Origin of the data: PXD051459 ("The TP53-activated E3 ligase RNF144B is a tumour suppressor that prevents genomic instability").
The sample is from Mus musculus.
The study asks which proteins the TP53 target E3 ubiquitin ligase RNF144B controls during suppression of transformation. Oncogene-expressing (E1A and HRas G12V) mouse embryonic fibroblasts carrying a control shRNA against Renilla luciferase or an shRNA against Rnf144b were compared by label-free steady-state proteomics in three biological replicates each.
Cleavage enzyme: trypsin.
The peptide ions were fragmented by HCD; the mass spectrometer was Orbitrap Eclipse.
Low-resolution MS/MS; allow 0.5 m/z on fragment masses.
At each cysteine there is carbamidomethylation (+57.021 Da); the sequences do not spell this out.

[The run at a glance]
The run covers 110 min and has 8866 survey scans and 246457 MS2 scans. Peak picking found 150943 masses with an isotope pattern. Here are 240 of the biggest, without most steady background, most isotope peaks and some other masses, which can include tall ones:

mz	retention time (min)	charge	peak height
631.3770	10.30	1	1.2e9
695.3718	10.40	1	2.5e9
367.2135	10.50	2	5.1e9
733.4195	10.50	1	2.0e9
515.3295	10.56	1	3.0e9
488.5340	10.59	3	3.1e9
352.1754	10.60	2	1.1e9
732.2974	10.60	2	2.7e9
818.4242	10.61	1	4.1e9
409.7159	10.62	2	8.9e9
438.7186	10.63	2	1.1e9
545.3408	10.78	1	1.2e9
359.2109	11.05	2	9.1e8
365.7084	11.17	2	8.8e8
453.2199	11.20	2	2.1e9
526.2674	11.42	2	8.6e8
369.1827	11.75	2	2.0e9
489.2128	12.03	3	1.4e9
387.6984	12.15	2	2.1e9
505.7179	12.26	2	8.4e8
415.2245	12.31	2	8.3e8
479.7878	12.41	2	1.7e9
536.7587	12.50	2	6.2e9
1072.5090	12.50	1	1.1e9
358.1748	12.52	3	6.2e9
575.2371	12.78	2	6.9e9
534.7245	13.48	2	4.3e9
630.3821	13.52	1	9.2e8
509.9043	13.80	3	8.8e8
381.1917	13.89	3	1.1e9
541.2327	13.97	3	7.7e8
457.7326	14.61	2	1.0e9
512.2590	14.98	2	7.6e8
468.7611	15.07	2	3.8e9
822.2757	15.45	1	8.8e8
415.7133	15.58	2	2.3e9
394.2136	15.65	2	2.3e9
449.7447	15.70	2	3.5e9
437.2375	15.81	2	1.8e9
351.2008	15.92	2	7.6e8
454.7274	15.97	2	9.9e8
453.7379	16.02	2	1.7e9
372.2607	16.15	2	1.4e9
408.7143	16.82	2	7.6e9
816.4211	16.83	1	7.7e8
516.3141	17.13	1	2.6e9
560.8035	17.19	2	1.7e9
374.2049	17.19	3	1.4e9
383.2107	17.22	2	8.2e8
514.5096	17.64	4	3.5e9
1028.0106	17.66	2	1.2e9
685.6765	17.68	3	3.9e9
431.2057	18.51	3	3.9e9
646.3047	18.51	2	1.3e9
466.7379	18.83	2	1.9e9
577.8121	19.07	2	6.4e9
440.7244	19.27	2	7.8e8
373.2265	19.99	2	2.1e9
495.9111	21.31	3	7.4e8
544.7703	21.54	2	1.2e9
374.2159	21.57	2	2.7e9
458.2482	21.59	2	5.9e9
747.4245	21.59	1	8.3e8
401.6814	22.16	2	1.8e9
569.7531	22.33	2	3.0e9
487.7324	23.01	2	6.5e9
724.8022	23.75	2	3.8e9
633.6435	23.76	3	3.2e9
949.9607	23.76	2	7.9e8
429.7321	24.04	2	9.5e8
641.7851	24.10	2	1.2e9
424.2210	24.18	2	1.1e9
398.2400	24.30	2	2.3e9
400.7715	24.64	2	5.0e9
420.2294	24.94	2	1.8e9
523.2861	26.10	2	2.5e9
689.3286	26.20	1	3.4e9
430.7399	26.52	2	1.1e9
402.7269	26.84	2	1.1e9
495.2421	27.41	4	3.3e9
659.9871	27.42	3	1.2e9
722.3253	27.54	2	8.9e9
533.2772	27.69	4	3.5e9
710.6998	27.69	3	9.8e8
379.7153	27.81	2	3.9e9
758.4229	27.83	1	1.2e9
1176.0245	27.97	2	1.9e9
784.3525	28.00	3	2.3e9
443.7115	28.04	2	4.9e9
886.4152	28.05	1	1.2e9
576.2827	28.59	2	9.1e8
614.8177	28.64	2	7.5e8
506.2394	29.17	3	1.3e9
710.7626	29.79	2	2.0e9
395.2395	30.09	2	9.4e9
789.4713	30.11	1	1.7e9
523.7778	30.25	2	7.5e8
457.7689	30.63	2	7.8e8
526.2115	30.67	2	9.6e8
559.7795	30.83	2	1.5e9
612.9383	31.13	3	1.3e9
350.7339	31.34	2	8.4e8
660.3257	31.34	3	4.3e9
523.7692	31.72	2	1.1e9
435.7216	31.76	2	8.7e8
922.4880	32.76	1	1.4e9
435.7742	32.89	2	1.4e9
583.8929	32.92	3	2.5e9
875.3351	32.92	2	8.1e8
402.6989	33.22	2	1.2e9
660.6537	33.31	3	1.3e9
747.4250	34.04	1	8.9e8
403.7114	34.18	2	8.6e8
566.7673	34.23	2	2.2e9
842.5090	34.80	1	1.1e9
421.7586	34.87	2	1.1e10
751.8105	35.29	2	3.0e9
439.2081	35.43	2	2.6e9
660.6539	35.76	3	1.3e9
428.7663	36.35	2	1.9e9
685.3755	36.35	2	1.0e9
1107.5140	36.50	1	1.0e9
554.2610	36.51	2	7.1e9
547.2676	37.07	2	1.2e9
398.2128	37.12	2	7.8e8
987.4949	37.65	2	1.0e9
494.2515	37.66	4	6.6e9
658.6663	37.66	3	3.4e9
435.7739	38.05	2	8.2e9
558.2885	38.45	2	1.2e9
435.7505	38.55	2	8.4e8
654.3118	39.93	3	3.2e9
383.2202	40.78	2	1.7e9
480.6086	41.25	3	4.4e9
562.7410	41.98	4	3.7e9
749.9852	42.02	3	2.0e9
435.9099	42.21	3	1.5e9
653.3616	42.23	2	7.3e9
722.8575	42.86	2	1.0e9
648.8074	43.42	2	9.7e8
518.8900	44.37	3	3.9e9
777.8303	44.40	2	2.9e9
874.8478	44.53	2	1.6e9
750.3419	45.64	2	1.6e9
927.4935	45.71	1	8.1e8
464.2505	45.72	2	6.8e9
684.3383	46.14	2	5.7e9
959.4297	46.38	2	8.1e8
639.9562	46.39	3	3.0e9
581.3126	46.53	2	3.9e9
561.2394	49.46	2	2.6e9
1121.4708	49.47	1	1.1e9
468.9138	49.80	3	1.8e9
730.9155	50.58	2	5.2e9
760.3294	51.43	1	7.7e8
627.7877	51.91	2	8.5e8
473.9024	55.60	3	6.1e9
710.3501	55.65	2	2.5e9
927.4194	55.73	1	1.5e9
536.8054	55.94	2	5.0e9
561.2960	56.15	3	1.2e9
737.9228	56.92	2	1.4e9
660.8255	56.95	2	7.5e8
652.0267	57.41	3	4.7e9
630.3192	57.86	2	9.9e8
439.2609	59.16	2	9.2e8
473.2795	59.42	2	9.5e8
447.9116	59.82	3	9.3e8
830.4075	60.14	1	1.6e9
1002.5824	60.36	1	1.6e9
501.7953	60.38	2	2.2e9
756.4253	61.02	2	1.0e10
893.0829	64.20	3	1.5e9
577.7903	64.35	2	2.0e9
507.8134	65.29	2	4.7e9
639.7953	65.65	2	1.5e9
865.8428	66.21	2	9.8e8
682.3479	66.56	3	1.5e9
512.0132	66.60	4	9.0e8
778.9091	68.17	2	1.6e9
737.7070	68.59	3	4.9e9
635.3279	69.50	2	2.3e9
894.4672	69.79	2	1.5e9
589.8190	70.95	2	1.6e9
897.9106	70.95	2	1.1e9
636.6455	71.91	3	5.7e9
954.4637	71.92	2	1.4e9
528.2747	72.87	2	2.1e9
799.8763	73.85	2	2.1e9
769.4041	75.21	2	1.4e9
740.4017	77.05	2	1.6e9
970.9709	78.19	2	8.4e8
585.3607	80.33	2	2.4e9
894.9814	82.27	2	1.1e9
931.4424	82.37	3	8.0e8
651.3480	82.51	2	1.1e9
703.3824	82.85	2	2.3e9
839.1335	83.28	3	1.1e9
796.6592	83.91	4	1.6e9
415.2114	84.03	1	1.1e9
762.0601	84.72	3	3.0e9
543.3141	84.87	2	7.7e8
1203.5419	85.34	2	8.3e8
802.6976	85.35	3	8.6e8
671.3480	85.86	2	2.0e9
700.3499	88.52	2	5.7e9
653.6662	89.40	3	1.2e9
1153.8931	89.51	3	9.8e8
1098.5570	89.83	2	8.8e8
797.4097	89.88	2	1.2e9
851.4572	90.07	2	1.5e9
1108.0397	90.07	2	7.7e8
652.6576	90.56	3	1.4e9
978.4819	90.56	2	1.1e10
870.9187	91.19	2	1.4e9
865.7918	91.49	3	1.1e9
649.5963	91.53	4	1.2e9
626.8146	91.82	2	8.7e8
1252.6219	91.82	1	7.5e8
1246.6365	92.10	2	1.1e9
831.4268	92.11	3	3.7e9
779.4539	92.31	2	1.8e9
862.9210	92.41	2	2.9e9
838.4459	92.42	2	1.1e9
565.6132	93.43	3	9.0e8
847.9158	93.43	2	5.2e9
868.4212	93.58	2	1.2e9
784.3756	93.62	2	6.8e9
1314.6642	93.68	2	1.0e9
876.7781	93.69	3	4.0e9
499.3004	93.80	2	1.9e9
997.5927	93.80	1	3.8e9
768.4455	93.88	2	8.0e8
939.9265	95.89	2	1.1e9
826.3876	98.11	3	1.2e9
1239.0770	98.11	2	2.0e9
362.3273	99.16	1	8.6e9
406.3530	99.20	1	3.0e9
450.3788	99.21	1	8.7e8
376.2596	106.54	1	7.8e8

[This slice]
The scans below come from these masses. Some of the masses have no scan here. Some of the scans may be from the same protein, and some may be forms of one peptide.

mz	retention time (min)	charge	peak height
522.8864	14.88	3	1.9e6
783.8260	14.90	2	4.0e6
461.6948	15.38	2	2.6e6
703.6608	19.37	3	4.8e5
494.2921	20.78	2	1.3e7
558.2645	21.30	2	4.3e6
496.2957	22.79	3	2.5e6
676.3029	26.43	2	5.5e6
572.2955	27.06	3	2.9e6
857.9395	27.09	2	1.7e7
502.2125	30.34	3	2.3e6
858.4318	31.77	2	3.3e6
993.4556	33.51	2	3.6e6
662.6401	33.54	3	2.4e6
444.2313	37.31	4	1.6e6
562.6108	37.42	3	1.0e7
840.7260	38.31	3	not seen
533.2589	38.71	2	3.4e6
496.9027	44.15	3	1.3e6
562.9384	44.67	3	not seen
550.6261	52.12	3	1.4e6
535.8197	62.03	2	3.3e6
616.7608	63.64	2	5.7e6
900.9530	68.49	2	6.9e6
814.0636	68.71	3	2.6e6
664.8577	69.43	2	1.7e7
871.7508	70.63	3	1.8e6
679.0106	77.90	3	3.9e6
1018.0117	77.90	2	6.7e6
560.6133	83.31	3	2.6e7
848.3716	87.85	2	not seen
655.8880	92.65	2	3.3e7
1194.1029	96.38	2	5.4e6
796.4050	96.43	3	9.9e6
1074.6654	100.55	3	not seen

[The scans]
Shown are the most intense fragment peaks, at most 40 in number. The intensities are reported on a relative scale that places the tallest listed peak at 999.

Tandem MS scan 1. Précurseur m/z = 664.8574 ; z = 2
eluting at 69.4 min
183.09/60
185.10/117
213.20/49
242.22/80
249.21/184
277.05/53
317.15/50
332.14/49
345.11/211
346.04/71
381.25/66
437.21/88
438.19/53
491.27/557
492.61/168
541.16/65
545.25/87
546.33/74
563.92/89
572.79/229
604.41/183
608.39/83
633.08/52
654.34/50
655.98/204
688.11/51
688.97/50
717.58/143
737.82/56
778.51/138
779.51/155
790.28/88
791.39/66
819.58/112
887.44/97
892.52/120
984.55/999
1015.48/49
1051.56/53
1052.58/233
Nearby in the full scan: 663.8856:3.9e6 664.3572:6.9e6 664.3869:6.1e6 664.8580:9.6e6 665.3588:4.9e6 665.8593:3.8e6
Candidate peptides:
1) ALCPGLLLPSCK: 0.99
Assignments:
y9: 984.55
y4: 491.27
y10^2: 572.79
b3: 345.11
precursor-H2O^2: 655.98
y5: 604.41
y6: 717.58
b2: 185.10
y8: 887.44
y10-H2O^2: 563.92
a3: 317.15

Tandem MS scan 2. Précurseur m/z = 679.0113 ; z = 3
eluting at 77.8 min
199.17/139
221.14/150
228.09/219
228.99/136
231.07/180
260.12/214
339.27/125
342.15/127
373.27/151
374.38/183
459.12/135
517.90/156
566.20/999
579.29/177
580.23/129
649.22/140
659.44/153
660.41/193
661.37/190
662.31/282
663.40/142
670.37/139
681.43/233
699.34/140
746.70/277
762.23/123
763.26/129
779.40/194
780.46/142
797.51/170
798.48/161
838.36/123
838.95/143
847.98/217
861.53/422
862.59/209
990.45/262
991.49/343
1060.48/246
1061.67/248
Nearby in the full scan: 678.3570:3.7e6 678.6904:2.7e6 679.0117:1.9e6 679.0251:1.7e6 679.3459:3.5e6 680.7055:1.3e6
Candidate peptides:
1) LNNPGTTVFTEDCNVLLK: 0.99
Assignments:
y7: 861.53
y8: 990.45
b2: 228.09
y2: 260.12
y7 isotope: 862.59
b8-H2O: 779.40
b8: 797.51
y3: 373.27
a7: 670.37
b3: 342.15

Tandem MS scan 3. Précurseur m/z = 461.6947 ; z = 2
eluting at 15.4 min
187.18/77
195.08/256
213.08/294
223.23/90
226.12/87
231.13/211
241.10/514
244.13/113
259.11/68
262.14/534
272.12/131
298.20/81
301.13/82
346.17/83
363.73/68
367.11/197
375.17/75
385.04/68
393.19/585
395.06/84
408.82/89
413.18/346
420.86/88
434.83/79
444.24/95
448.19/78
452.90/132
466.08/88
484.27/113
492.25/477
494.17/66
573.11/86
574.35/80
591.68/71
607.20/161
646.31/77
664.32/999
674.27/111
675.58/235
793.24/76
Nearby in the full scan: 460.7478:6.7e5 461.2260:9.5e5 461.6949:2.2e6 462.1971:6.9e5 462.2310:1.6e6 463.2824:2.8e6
Candidate peptides:
1) EEGDVMDK: 0.99
Assignments:
y6: 664.32
y3: 393.19
y2: 262.14
b2-H2O: 241.10
y4: 492.25
b4-H2O: 413.18
a2: 231.13
y5: 607.20
precursor-H2O^2: 452.90
y2-H2O: 244.13
b3-H2O: 298.20
y6-H2O: 646.31
y7: 793.24
y3-H2O: 375.17
b2: 259.11

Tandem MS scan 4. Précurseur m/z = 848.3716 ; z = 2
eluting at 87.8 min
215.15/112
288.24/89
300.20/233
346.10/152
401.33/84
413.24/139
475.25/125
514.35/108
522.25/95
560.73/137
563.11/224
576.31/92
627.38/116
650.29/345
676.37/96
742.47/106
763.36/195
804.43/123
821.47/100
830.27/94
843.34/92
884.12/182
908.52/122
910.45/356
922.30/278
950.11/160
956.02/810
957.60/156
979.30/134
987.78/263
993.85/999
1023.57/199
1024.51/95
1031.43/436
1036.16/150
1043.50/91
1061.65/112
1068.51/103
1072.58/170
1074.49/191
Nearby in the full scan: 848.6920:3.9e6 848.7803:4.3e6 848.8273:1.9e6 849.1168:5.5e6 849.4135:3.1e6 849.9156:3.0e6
Candidate peptides:
1) DDDETPIFLSPCMR: 0.99
Assignments:
y7: 910.45
y5: 650.29
y4: 563.11
y8: 1023.57
y6: 763.36
b3: 346.10
y9^2: 560.73
b4: 475.25
y8 isotope: 1024.51
b5: 576.31
y2-H2O: 288.24

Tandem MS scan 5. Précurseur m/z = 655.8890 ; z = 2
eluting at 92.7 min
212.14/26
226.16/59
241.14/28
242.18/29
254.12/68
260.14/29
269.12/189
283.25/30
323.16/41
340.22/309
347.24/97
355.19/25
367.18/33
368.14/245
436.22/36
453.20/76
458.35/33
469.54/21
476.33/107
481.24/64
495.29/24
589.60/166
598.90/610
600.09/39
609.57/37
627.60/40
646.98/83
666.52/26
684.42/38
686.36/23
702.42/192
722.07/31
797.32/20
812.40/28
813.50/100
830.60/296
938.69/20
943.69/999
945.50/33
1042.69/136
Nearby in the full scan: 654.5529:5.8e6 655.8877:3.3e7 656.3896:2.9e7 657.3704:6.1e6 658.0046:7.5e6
Candidate peptides:
1) GGPGVLQLLESLK: 0.99
Assignments:
y8: 943.69
y11^2: 598.90
a5: 340.22
y7: 830.60
b5: 368.14
y6: 702.42
b4: 269.12
y5: 589.60
y9: 1042.69
y4: 476.33
y7-NH3: 813.50
y3: 347.24
precursor-H2O^2: 646.98
b6: 481.24
y12^2: 627.60
y6-H2O: 684.42
y4-H2O: 458.35
y2-H2O: 242.18
y2: 260.14
a4: 241.14
y7-H2O: 812.40
b3: 212.14

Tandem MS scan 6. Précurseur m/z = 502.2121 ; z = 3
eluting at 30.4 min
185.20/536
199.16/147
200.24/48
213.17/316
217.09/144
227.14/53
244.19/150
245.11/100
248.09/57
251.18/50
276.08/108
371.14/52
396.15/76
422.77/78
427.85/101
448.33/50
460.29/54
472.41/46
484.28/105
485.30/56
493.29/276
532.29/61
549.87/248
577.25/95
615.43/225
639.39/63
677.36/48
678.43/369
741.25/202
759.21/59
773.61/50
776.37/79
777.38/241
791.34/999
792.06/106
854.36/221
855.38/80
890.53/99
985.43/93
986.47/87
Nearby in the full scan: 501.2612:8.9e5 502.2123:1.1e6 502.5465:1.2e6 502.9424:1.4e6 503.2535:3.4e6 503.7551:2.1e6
Candidate peptides:
1) DCMLMSQHEEPK: 0.99
Assignments:
y8^2 or b8-H2O^2: 493.29
y9^2: 549.87
y10^2: 615.43
y7: 854.36
y2: 244.19
b2: 276.08
y4-H2O or y8-H2O^2: 484.28
y7^2: 427.85
y8: 985.43
y7 isotope: 855.38
y5: 639.39
a2: 248.09
y2-NH3: 227.14

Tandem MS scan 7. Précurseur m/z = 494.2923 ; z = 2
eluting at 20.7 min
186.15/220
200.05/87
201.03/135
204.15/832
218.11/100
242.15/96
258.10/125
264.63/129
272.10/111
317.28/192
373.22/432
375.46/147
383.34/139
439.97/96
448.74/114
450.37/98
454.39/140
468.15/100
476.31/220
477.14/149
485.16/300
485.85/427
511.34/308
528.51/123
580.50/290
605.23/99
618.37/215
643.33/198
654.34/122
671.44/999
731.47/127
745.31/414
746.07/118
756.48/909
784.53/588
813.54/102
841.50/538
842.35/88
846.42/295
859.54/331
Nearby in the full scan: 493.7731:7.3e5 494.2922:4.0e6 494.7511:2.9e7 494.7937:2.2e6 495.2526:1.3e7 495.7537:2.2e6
Candidate peptides:
1) RLIAGCIGK: 0.99
Assignments:
b6: 671.44
y2: 204.15
b7: 784.53
b8: 841.50
b5: 511.34
precursor-H2O^2: 485.16
y2-H2O: 186.15
y3: 317.28
b4: 454.39
b3: 383.34
b6-NH3: 654.34
a8 or y8-H2O: 813.54
y6: 605.23
b8 isotope: 842.35

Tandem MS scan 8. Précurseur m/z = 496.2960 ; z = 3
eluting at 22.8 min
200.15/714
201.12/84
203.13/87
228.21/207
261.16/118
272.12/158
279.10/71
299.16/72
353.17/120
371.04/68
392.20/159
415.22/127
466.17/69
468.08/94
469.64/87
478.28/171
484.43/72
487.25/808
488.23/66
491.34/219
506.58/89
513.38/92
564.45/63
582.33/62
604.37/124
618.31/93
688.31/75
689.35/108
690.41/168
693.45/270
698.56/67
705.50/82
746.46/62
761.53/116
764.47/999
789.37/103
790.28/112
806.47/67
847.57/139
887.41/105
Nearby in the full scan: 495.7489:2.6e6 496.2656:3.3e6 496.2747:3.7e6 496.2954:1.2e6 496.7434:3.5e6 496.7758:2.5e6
Candidate peptides:
1) RSYVLAVGKPTPAK: 0.90
Assignments:
y2-H2O: 200.15
y10^2: 491.34
a4: 478.28
b6: 690.41
b7: 789.37
y5: 513.38
y7: 698.56

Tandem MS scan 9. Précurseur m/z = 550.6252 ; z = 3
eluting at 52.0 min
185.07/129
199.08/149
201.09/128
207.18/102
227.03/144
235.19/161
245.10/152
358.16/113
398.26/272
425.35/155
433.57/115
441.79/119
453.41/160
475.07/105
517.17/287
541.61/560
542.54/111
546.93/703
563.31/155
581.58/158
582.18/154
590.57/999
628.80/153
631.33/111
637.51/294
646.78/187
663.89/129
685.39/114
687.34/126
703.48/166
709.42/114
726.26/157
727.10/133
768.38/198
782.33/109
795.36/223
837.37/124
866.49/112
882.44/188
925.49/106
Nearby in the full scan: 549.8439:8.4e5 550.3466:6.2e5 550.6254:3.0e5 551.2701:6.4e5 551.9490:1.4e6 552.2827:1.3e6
Candidate peptides:
1) EDLLSPINHNTLQR: 0.99
Assignments:
y10^2: 590.57
y9^2: 546.93
y4: 517.17
y3-H2O: 398.26
y6 or b7: 768.38
y7 or b8: 882.44
y11^2: 646.78
y12^2: 703.48
b2: 245.10
b2-H2O: 227.03
y7^2 or b8^2: 441.79
b3: 358.16
y5: 631.33

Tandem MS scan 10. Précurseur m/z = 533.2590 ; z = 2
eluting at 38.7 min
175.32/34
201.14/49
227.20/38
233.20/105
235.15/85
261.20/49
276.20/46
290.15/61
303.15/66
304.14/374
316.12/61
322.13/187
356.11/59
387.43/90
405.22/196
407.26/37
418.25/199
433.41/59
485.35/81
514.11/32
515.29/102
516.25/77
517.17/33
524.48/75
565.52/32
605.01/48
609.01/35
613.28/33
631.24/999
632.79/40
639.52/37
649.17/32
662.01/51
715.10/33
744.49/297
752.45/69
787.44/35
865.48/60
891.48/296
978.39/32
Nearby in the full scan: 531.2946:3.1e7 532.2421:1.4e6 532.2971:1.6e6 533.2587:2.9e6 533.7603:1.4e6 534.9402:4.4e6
Candidate peptides:
1) SSFLPEEEK: 0.99
Assignments:
y5: 631.24
b3-H2O: 304.14
y6: 744.49
y7: 891.48
b4-NH3: 418.25
y3: 405.22
b3: 322.13
b5-NH3: 515.29
y5^2: 316.12
y2: 276.20
a4: 407.26
y5-H2O: 613.28

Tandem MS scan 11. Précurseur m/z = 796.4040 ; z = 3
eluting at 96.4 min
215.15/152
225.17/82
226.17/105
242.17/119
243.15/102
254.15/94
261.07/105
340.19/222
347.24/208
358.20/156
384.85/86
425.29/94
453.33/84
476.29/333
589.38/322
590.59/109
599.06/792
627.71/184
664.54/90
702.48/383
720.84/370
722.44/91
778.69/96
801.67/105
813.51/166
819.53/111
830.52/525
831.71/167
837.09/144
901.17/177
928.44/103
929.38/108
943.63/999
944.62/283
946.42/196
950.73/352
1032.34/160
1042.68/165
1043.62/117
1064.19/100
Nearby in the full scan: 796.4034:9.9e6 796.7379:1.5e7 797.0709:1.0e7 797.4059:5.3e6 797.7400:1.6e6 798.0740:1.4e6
Relative to scan 5, this peptide measures about 1076.43 Da heavier. Recurring here: that scan's y4, y5, y6, y7, y8, y9, y11^2 and y12^2.
Candidate peptides:
1) ELDLSNNCMGGPGVLQLLESLK: 0.99
Assignments:
y8: 943.63
y11^2: 599.06
y7: 830.52
y6: 702.48
y4: 476.29
y5: 589.38
y8 isotope: 944.62
b3-H2O: 340.19
y3: 347.24
b8: 946.42
y12^2: 627.71
y7 isotope: 831.71
y7-NH3: 813.51
y9: 1042.68
b3: 358.20
a2: 215.15
y2-H2O: 242.17
y9 isotope: 1043.62
b8-NH3: 929.38
y15^2: 801.67
b8-H2O: 928.44
b13-H2O^2: 664.54
b4-H2O: 453.33
b2-H2O: 225.17

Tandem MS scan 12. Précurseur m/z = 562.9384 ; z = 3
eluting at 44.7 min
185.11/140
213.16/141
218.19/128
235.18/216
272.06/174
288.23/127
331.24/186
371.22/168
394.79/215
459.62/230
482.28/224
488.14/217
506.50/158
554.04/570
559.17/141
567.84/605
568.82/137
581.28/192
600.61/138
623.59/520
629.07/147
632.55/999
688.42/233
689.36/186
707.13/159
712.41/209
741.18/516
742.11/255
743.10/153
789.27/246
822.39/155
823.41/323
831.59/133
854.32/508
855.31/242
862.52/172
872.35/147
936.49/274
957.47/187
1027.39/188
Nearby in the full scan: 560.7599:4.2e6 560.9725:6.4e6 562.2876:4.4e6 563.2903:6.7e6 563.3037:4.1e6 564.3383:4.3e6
Candidate peptides:
1) RN(deam)SAEETWMVIHGR: 0.95
Assignments:
b9^2: 554.04
b7: 789.27
y4: 482.28
b8^2: 488.14
y6: 712.41
y5: 581.28
a3: 331.24
b2: 272.06
b5: 559.17
y3^2: 185.11

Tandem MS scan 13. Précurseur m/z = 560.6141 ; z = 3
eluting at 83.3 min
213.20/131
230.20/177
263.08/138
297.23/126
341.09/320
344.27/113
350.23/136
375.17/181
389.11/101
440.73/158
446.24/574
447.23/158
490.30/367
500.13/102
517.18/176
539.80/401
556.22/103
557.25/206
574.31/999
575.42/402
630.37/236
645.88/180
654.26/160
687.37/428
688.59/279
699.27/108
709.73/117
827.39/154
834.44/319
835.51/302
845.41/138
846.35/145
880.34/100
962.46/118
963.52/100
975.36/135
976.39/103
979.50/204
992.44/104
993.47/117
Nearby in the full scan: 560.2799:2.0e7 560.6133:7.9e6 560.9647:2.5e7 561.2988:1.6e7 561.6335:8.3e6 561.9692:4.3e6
Candidate peptides:
1) M(ox)ITGDSQETAIAIASR: 0.90
2) QMEQISQFLQAAER as its M+1 isotope: 0.05
Assignments, assuming the first:
y11^2: 574.31
y4: 446.24
b9^2: 490.30
y6: 630.37
b9: 979.50
y4 isotope: 447.23
b14^2: 709.73

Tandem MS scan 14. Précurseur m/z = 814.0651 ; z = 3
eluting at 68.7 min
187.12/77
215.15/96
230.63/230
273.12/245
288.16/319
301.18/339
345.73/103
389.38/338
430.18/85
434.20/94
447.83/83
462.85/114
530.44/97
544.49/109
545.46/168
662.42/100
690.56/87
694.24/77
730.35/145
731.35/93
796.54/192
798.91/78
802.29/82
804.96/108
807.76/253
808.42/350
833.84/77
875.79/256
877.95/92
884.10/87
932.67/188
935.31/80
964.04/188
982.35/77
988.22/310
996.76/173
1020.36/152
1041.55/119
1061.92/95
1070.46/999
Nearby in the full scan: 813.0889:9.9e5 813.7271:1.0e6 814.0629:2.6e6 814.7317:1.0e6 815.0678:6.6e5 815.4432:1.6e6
Candidate peptides:
1) RDMTLIHGYFGSTQ(deam)GLSDELAK: 0.30
Assignments:
b9-NH3: 1070.46
precursor-H2O^3: 808.42
y5^2: 288.16
y4^2: 230.63
b6: 730.35
b8^2: 462.85
b9^2: 544.49
b14^2: 804.96
y6: 662.42
b7^2: 434.20
b15^2: 833.84

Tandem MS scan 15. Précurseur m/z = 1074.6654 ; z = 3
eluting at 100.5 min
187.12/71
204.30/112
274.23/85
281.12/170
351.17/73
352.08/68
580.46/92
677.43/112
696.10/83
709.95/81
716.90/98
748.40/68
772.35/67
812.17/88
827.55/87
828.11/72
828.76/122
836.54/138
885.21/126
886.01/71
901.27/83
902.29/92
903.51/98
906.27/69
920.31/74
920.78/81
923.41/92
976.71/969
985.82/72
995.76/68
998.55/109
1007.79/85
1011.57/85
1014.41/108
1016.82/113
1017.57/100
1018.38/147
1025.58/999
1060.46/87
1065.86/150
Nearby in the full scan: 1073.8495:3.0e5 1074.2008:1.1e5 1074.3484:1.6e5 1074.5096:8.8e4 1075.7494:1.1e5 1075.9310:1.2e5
Candidate peptides: unidentified

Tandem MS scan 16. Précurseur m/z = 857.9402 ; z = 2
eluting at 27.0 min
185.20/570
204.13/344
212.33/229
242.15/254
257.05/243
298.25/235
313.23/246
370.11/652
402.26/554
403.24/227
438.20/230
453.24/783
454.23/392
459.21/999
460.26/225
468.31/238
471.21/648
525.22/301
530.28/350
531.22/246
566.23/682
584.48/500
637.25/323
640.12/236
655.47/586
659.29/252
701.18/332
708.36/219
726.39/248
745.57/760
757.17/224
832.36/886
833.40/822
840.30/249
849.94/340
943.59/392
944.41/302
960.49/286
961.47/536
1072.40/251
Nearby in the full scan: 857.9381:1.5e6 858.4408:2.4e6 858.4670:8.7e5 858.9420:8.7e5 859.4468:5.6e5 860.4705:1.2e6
Candidate peptides:
1) LALSQNQQSSGAAGPTGK: 0.99
Assignments:
y5: 459.21
y10: 832.36
y9: 745.57
b2: 185.20
y4: 402.26
y6: 530.28
y2: 204.13
y11: 960.49
b3: 298.25
y5 isotope: 460.26

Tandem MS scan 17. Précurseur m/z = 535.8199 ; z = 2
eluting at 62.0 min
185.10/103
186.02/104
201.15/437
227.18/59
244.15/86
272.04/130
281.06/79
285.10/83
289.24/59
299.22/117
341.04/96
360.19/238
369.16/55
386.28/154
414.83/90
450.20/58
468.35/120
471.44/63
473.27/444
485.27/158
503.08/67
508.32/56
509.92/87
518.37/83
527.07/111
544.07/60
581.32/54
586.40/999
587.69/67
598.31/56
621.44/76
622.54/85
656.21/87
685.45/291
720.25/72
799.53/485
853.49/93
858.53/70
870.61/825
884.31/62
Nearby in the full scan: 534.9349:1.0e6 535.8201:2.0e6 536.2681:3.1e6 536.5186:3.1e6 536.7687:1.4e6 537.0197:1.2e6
Candidate peptides:
1) SLANVLLANR: 0.99
Assignments:
y5: 586.40
y8: 870.61
y7: 799.53
y4: 473.27
b2: 201.15
y6: 685.45
y3: 360.19
b5: 485.27
b4: 386.28
b3: 272.04
b5-NH3: 468.35
precursor-H2O^2: 527.07
y8-NH3: 853.49
a3: 244.15
y2: 289.24
b6: 598.31
b4-NH3: 369.16
b6-NH3: 581.32

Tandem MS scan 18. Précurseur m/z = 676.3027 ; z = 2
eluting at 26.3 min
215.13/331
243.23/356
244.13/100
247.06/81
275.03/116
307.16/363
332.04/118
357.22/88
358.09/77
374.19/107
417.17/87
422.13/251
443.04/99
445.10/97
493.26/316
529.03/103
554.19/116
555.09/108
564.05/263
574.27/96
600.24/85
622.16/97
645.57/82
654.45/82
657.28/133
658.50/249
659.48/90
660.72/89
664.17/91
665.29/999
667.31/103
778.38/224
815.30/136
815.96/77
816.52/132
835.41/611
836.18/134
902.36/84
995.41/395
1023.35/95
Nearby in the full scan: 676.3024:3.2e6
Candidate peptides:
1) LENCGITAAN(deam)CK: 0.99
Assignments:
y6: 665.29
y8: 835.41
y9: 995.41
y2: 307.16
b2: 243.23
a2: 215.13
y4: 493.26
y3: 422.13
y7: 778.38
precursor-H2O^2: 667.31
b5: 574.27
b3: 357.22

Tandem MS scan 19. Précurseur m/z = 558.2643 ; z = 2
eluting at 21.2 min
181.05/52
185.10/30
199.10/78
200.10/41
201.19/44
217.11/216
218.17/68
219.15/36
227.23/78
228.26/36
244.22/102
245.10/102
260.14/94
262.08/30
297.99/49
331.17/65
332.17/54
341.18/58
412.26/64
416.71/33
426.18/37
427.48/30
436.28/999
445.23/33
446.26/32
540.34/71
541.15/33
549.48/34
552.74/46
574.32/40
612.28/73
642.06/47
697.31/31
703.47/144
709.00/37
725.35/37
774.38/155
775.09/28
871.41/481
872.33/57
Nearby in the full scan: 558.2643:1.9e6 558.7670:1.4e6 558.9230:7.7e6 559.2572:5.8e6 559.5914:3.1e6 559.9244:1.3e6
Candidate peptides:
1) DEPAEQGELK: 0.90
Assignments:
y8^2: 436.28
y8: 871.41
a2: 217.11
y7: 774.38
y6: 703.47
b2: 245.10
y2: 260.14
y8 isotope: 872.33
y5: 574.32
y4: 446.26

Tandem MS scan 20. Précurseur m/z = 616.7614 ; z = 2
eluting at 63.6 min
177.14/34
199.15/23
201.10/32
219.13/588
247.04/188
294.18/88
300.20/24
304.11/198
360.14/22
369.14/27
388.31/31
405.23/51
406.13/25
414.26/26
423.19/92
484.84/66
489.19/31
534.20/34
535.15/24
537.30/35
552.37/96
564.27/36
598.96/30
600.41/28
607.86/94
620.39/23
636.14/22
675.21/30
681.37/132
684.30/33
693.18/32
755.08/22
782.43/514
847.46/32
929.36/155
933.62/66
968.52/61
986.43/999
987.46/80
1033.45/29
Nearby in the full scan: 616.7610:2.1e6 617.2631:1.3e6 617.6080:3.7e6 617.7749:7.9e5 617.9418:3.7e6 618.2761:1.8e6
Candidate peptides:
1) DMGFTEEEFK: 0.99
Assignments:
y8: 986.43
a2: 219.13
y6: 782.43
b3: 304.11
b2: 247.04
y7: 929.36
y5 or b6: 681.37
y4 or b5: 552.37
precursor-H2O^2: 607.86
y3: 423.19
y2: 294.18
y8 isotope: 987.46
y8-H2O: 968.52
y3-H2O: 405.23

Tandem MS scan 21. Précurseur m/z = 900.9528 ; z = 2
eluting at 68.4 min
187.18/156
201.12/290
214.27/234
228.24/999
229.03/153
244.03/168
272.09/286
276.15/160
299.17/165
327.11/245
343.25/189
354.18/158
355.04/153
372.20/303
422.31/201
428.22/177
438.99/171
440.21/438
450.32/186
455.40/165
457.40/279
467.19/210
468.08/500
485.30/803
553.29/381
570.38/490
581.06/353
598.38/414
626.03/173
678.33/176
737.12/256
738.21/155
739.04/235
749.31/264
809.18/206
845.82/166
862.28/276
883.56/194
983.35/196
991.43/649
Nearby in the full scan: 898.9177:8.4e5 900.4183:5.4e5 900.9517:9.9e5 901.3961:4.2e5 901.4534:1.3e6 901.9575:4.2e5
Candidate peptides:
1) INVTGIPDELSEEQTR: 0.99
Assignments:
b2: 228.24
b5: 485.30
y8: 991.43
b5-NH3: 468.08
a6: 570.38
b6: 598.38
a5: 457.40
y7: 862.28
y6: 749.31
b3: 327.11
b5-H2O: 467.19
b4: 428.22
b7-NH3: 678.33
a3: 299.17
y2: 276.15

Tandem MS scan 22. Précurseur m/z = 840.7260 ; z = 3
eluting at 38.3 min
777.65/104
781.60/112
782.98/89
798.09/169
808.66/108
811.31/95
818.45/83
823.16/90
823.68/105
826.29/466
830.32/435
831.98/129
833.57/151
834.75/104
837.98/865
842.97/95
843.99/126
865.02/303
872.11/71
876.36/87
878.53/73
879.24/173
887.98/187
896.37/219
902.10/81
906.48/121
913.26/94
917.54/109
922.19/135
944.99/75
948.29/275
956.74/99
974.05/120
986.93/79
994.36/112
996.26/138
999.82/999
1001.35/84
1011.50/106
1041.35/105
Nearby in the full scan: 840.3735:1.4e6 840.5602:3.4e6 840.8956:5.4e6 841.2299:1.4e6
Candidate peptides: none found

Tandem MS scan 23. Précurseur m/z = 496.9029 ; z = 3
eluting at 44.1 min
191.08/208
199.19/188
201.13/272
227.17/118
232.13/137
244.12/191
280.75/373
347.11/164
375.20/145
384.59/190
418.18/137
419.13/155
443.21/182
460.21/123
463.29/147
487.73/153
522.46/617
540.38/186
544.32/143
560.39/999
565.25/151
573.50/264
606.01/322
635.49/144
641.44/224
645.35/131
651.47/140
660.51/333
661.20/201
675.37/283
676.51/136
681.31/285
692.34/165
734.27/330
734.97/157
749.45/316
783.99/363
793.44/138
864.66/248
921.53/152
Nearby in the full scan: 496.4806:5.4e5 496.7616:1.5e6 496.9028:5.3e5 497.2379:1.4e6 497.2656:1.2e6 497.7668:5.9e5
Candidate peptides:
1) LLCEGLQDPQCR: 0.98
Assignments:
y4: 560.39
y4^2: 280.75
y5: 675.37
b5: 573.50
a2: 199.19
y8^2: 487.73
y3: 463.29
y5 isotope: 676.51
b2: 227.17

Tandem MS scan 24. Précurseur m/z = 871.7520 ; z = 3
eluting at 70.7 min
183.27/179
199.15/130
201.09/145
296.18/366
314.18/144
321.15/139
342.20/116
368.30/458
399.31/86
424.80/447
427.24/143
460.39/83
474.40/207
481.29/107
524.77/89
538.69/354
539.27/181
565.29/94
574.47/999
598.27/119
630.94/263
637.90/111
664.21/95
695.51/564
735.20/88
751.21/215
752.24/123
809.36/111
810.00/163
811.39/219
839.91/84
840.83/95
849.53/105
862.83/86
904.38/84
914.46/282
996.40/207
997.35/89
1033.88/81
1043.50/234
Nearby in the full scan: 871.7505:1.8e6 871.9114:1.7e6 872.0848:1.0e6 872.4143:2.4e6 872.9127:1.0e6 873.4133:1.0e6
Candidate peptides:
1) DRPSAAHIVEALELDGQCCGLSSK: 0.99
Assignments:
b11^2: 574.47
b13^2: 695.51
b7^2: 368.30
b8^2: 424.80
b10^2: 538.69
b12^2: 630.94
y7: 811.39
b9^2: 474.40
y9: 996.40
y3: 321.15
b6: 598.27
b15^2: 809.36
y9 isotope: 997.35
b7: 735.20

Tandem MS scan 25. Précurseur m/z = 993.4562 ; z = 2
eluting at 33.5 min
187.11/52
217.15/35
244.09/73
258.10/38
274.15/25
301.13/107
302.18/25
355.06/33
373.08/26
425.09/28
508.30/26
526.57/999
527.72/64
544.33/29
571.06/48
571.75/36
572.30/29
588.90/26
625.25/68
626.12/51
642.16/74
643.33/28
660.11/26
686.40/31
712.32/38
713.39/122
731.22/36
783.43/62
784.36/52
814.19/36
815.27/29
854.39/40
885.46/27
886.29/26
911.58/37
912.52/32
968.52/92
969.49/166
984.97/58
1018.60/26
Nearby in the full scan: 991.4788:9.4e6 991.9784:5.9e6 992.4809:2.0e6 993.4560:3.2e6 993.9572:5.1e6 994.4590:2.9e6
Candidate peptides:
1) SEGEGEAATADGGAASVPGAGPK: 0.99
Assignments:
b8-H2O: 713.39
y3: 301.13
y12: 968.52
b7-H2O: 642.16
y2: 244.09
y7: 625.25
y9: 783.43
b6-H2O: 571.06
y10: 854.39
y8: 712.32
y11: 911.58
b9-H2O: 814.19
b8: 731.22
b2: 217.15
y4-NH3: 355.06
b7-H2O isotope: 643.33
b7: 660.11
y6-H2O: 508.30
b3: 274.15

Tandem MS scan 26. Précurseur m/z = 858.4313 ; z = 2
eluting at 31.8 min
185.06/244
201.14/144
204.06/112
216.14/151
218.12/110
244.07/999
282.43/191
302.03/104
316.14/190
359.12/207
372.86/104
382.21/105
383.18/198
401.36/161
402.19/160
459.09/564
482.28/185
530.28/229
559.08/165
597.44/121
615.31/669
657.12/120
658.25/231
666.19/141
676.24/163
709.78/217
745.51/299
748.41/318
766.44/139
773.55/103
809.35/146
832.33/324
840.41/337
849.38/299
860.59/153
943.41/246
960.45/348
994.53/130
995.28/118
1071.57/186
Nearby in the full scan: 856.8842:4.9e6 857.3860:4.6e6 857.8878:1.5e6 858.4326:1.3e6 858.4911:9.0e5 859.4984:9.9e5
Compared with scan 16, this peptide measures about 0.98 Da heavier. Shared peaks include scan 16's b2, y2, y4, y5, y6, y10 and y11.
Candidate peptides:
1) LALSQN(deam)QQSSGAAGPTGK: 0.75
2) LALSQ(deam)NQQSSGAAGPTGK: 0.15
3) LALSQNQ(deam)QSSGAAGPTGK: 0.05
Assignments, assuming the first:
y5: 459.09
y11: 960.45
y10: 832.33
precursor-H2O^2: 849.38
y11-NH3 or a9: 943.41
b2: 185.06
y8: 658.25
y6: 530.28
y15^2: 709.78
y4: 402.19
y14^2: 666.19
y16^2: 766.44
y2: 204.06

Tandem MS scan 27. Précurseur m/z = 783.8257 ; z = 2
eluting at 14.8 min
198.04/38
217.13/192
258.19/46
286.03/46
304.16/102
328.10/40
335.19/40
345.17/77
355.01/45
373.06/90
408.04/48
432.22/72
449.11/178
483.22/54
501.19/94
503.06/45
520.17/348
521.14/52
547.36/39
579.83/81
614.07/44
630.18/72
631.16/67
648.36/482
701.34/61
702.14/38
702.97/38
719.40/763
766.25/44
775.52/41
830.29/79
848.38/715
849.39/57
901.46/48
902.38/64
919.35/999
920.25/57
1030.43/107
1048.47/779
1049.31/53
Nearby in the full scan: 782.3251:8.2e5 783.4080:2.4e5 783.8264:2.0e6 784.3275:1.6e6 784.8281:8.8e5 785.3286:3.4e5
Candidate peptides:
1) TDSSQEAEAQANCR: 0.99
Assignments:
y8 or b9: 919.35
y9: 1048.47
y6: 719.40
y7: 848.38
y5: 648.36
y4: 520.17
b2: 217.13
y3: 449.11
b10-NH3: 1030.43
b3: 304.16
b5-H2O: 501.19
b4-H2O: 373.06
y10-H2O^2: 579.83
y3-NH3: 432.22
b6-H2O: 630.18
y7 isotope: 849.39
y9 isotope: 1049.31
y4 isotope: 521.14
b3-H2O: 286.03
y2: 335.19

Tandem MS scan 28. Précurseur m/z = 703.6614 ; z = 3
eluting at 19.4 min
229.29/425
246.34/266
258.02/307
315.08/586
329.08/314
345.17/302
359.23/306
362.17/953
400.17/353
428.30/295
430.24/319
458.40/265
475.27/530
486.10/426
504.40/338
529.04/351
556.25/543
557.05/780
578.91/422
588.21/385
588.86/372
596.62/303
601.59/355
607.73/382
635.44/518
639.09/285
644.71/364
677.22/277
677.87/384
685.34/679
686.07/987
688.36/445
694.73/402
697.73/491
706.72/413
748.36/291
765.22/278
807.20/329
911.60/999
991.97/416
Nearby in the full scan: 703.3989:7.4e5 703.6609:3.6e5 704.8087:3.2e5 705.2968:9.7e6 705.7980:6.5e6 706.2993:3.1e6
Candidate peptides: unassigned

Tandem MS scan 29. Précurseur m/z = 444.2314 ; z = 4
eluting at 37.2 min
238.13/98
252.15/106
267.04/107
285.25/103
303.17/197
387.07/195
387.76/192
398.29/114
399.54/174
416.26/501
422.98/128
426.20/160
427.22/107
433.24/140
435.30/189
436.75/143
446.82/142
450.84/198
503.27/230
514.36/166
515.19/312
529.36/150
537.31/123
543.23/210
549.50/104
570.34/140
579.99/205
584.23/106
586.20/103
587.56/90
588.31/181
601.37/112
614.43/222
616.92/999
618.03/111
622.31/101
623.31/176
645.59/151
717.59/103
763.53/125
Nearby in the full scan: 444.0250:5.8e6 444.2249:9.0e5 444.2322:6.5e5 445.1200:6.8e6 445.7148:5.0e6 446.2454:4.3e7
Candidate peptides:
1) HEVHFLHEESILQR: 0.99
Assignments:
y3: 416.26
b8^2: 515.19
b4: 503.27
b10-H2O^2: 614.43
b9^2: 579.99
b7^2: 450.84
y2: 303.17
b10^2: 623.31
y4: 529.36
y3-H2O: 398.29
b2: 267.04
b4^2: 252.15
a5: 622.31

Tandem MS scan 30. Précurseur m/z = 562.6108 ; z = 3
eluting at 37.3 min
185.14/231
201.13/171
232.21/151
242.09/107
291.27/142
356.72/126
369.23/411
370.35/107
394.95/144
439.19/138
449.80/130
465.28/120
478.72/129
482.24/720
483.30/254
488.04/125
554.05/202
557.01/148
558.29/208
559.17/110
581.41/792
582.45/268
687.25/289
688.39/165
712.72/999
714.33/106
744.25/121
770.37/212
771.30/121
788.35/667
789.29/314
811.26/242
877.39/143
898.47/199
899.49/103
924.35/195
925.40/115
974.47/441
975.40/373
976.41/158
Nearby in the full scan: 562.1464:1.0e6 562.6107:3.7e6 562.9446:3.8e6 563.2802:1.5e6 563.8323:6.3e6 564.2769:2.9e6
Compared with scan 12, this peptide measures about 0.98 Da lighter. Shared peaks include scan 12's b8^2, y3^2, y4 and y5.
Candidate peptides:
1) RNSAEETWMVIHGR: 0.99
Assignments:
y5: 581.41
y4: 482.24
b7: 788.35
b8: 974.47
y3: 369.23
b7 isotope: 789.29
b6: 687.25
y5 isotope: 582.45
y4 isotope: 483.30
y3^2: 185.14
b7-H2O: 770.37
b5: 558.29
y7: 898.47
b6 isotope: 688.39
y2: 232.21
b7^2: 394.95
y5^2: 291.27
y7^2: 449.80
b8-H2O^2: 478.72
y6^2: 356.72
b8^2: 488.04
b7-H2O isotope: 771.30
y4-NH3: 465.28
y3 isotope: 370.35
y7 isotope: 899.49

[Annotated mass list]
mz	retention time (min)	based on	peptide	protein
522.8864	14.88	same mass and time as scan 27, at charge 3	TDSSQEAEAQANCR	Xpo5
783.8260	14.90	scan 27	TDSSQEAEAQANCR	Xpo5
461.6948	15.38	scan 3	EEGDVMDK	Pum1
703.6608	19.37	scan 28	unassigned	-
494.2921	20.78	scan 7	RLIAGCIGK	Xpo5
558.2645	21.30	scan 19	DEPAEQGELK	-
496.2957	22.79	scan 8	RSYVLAVGKPTPAK	Dph2
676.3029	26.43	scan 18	LENCGITAAN(deam)CK	Rnh1
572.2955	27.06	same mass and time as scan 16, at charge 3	LALSQNQQSSGAAGPTGK	Luc7l3
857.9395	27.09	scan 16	LALSQNQQSSGAAGPTGK	Luc7l3
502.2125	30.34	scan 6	DCMLMSQHEEPK	Ipo11
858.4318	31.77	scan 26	LALSQN(deam)QQSSGAAGPTGK (site uncertain)	Luc7l3
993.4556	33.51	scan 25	SEGEGEAATADGGAASVPGAGPK	Babam1
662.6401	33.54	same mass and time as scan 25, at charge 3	SEGEGEAATADGGAASVPGAGPK	Babam1
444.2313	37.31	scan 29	HEVHFLHEESILQR	Mlh1
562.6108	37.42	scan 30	RNSAEETWMVIHGR	Cyb5b
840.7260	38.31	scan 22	unassigned	-
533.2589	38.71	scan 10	SSFLPEEEK	Ada
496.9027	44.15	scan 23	LLCEGLQDPQCR	Rnh1
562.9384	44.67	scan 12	RN(deam)SAEETWMVIHGR	Cyb5b
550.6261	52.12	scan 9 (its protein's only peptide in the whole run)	EDLLSPINHNTLQR	Rictor (rests on one peptide)
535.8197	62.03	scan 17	SLANVLLANR	Rnh1
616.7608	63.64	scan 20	DMGFTEEEFK	Ada
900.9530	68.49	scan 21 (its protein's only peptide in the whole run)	INVTGIPDELSEEQTR	Nmi (rests on one peptide)
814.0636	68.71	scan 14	RDMTLIHGYFGSTQ(deam)GLSDELAK (only a guess)	Exoc3, if the peptide is right
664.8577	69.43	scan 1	ALCPGLLLPSCK	Rnh1
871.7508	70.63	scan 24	DRPSAAHIVEALELDGQCCGLSSK	Pbk
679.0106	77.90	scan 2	LNNPGTTVFTEDCNVLLK	Dnmt1
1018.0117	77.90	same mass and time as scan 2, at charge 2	LNNPGTTVFTEDCNVLLK	Dnmt1
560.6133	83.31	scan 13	M(ox)ITGDSQETAIAIASR	Atp2c1
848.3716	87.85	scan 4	DDDETPIFLSPCMR	Dnmt1
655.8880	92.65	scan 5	GGPGVLQLLESLK	Rnh1
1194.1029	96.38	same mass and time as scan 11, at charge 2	ELDLSNNCMGGPGVLQLLESLK	Rnh1
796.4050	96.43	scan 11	ELDLSNNCMGGPGVLQLLESLK	Rnh1
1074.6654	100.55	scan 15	unassigned	-

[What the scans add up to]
- Scans 1, 5, 11, 17, 18 and 23: 6 peptides of Ribonuclease inhibitor (Rnh1, Q91VI7). These scans cover residues 127-138, 201-212, 241-252, 384-393 and 397-418 of its 456 residues.
- Scans 2 and 4: 2 peptides of DNA (cytosine-5)-methyltransferase 1 (Dnmt1, P13864). These scans cover residues 575-588 and 1182-1199 of its 1620 residues.
- Scans 7 and 27: 2 peptides of Exportin-5 (Xpo5, Q924C1). These scans cover residues 209-222 and 1152-1160 of its 1204 residues.
- Scans 10 and 20: 2 peptides of Adenosine deaminase (Ada, P03958). These scans cover residues 314-323 and 332-340 of its 352 residues.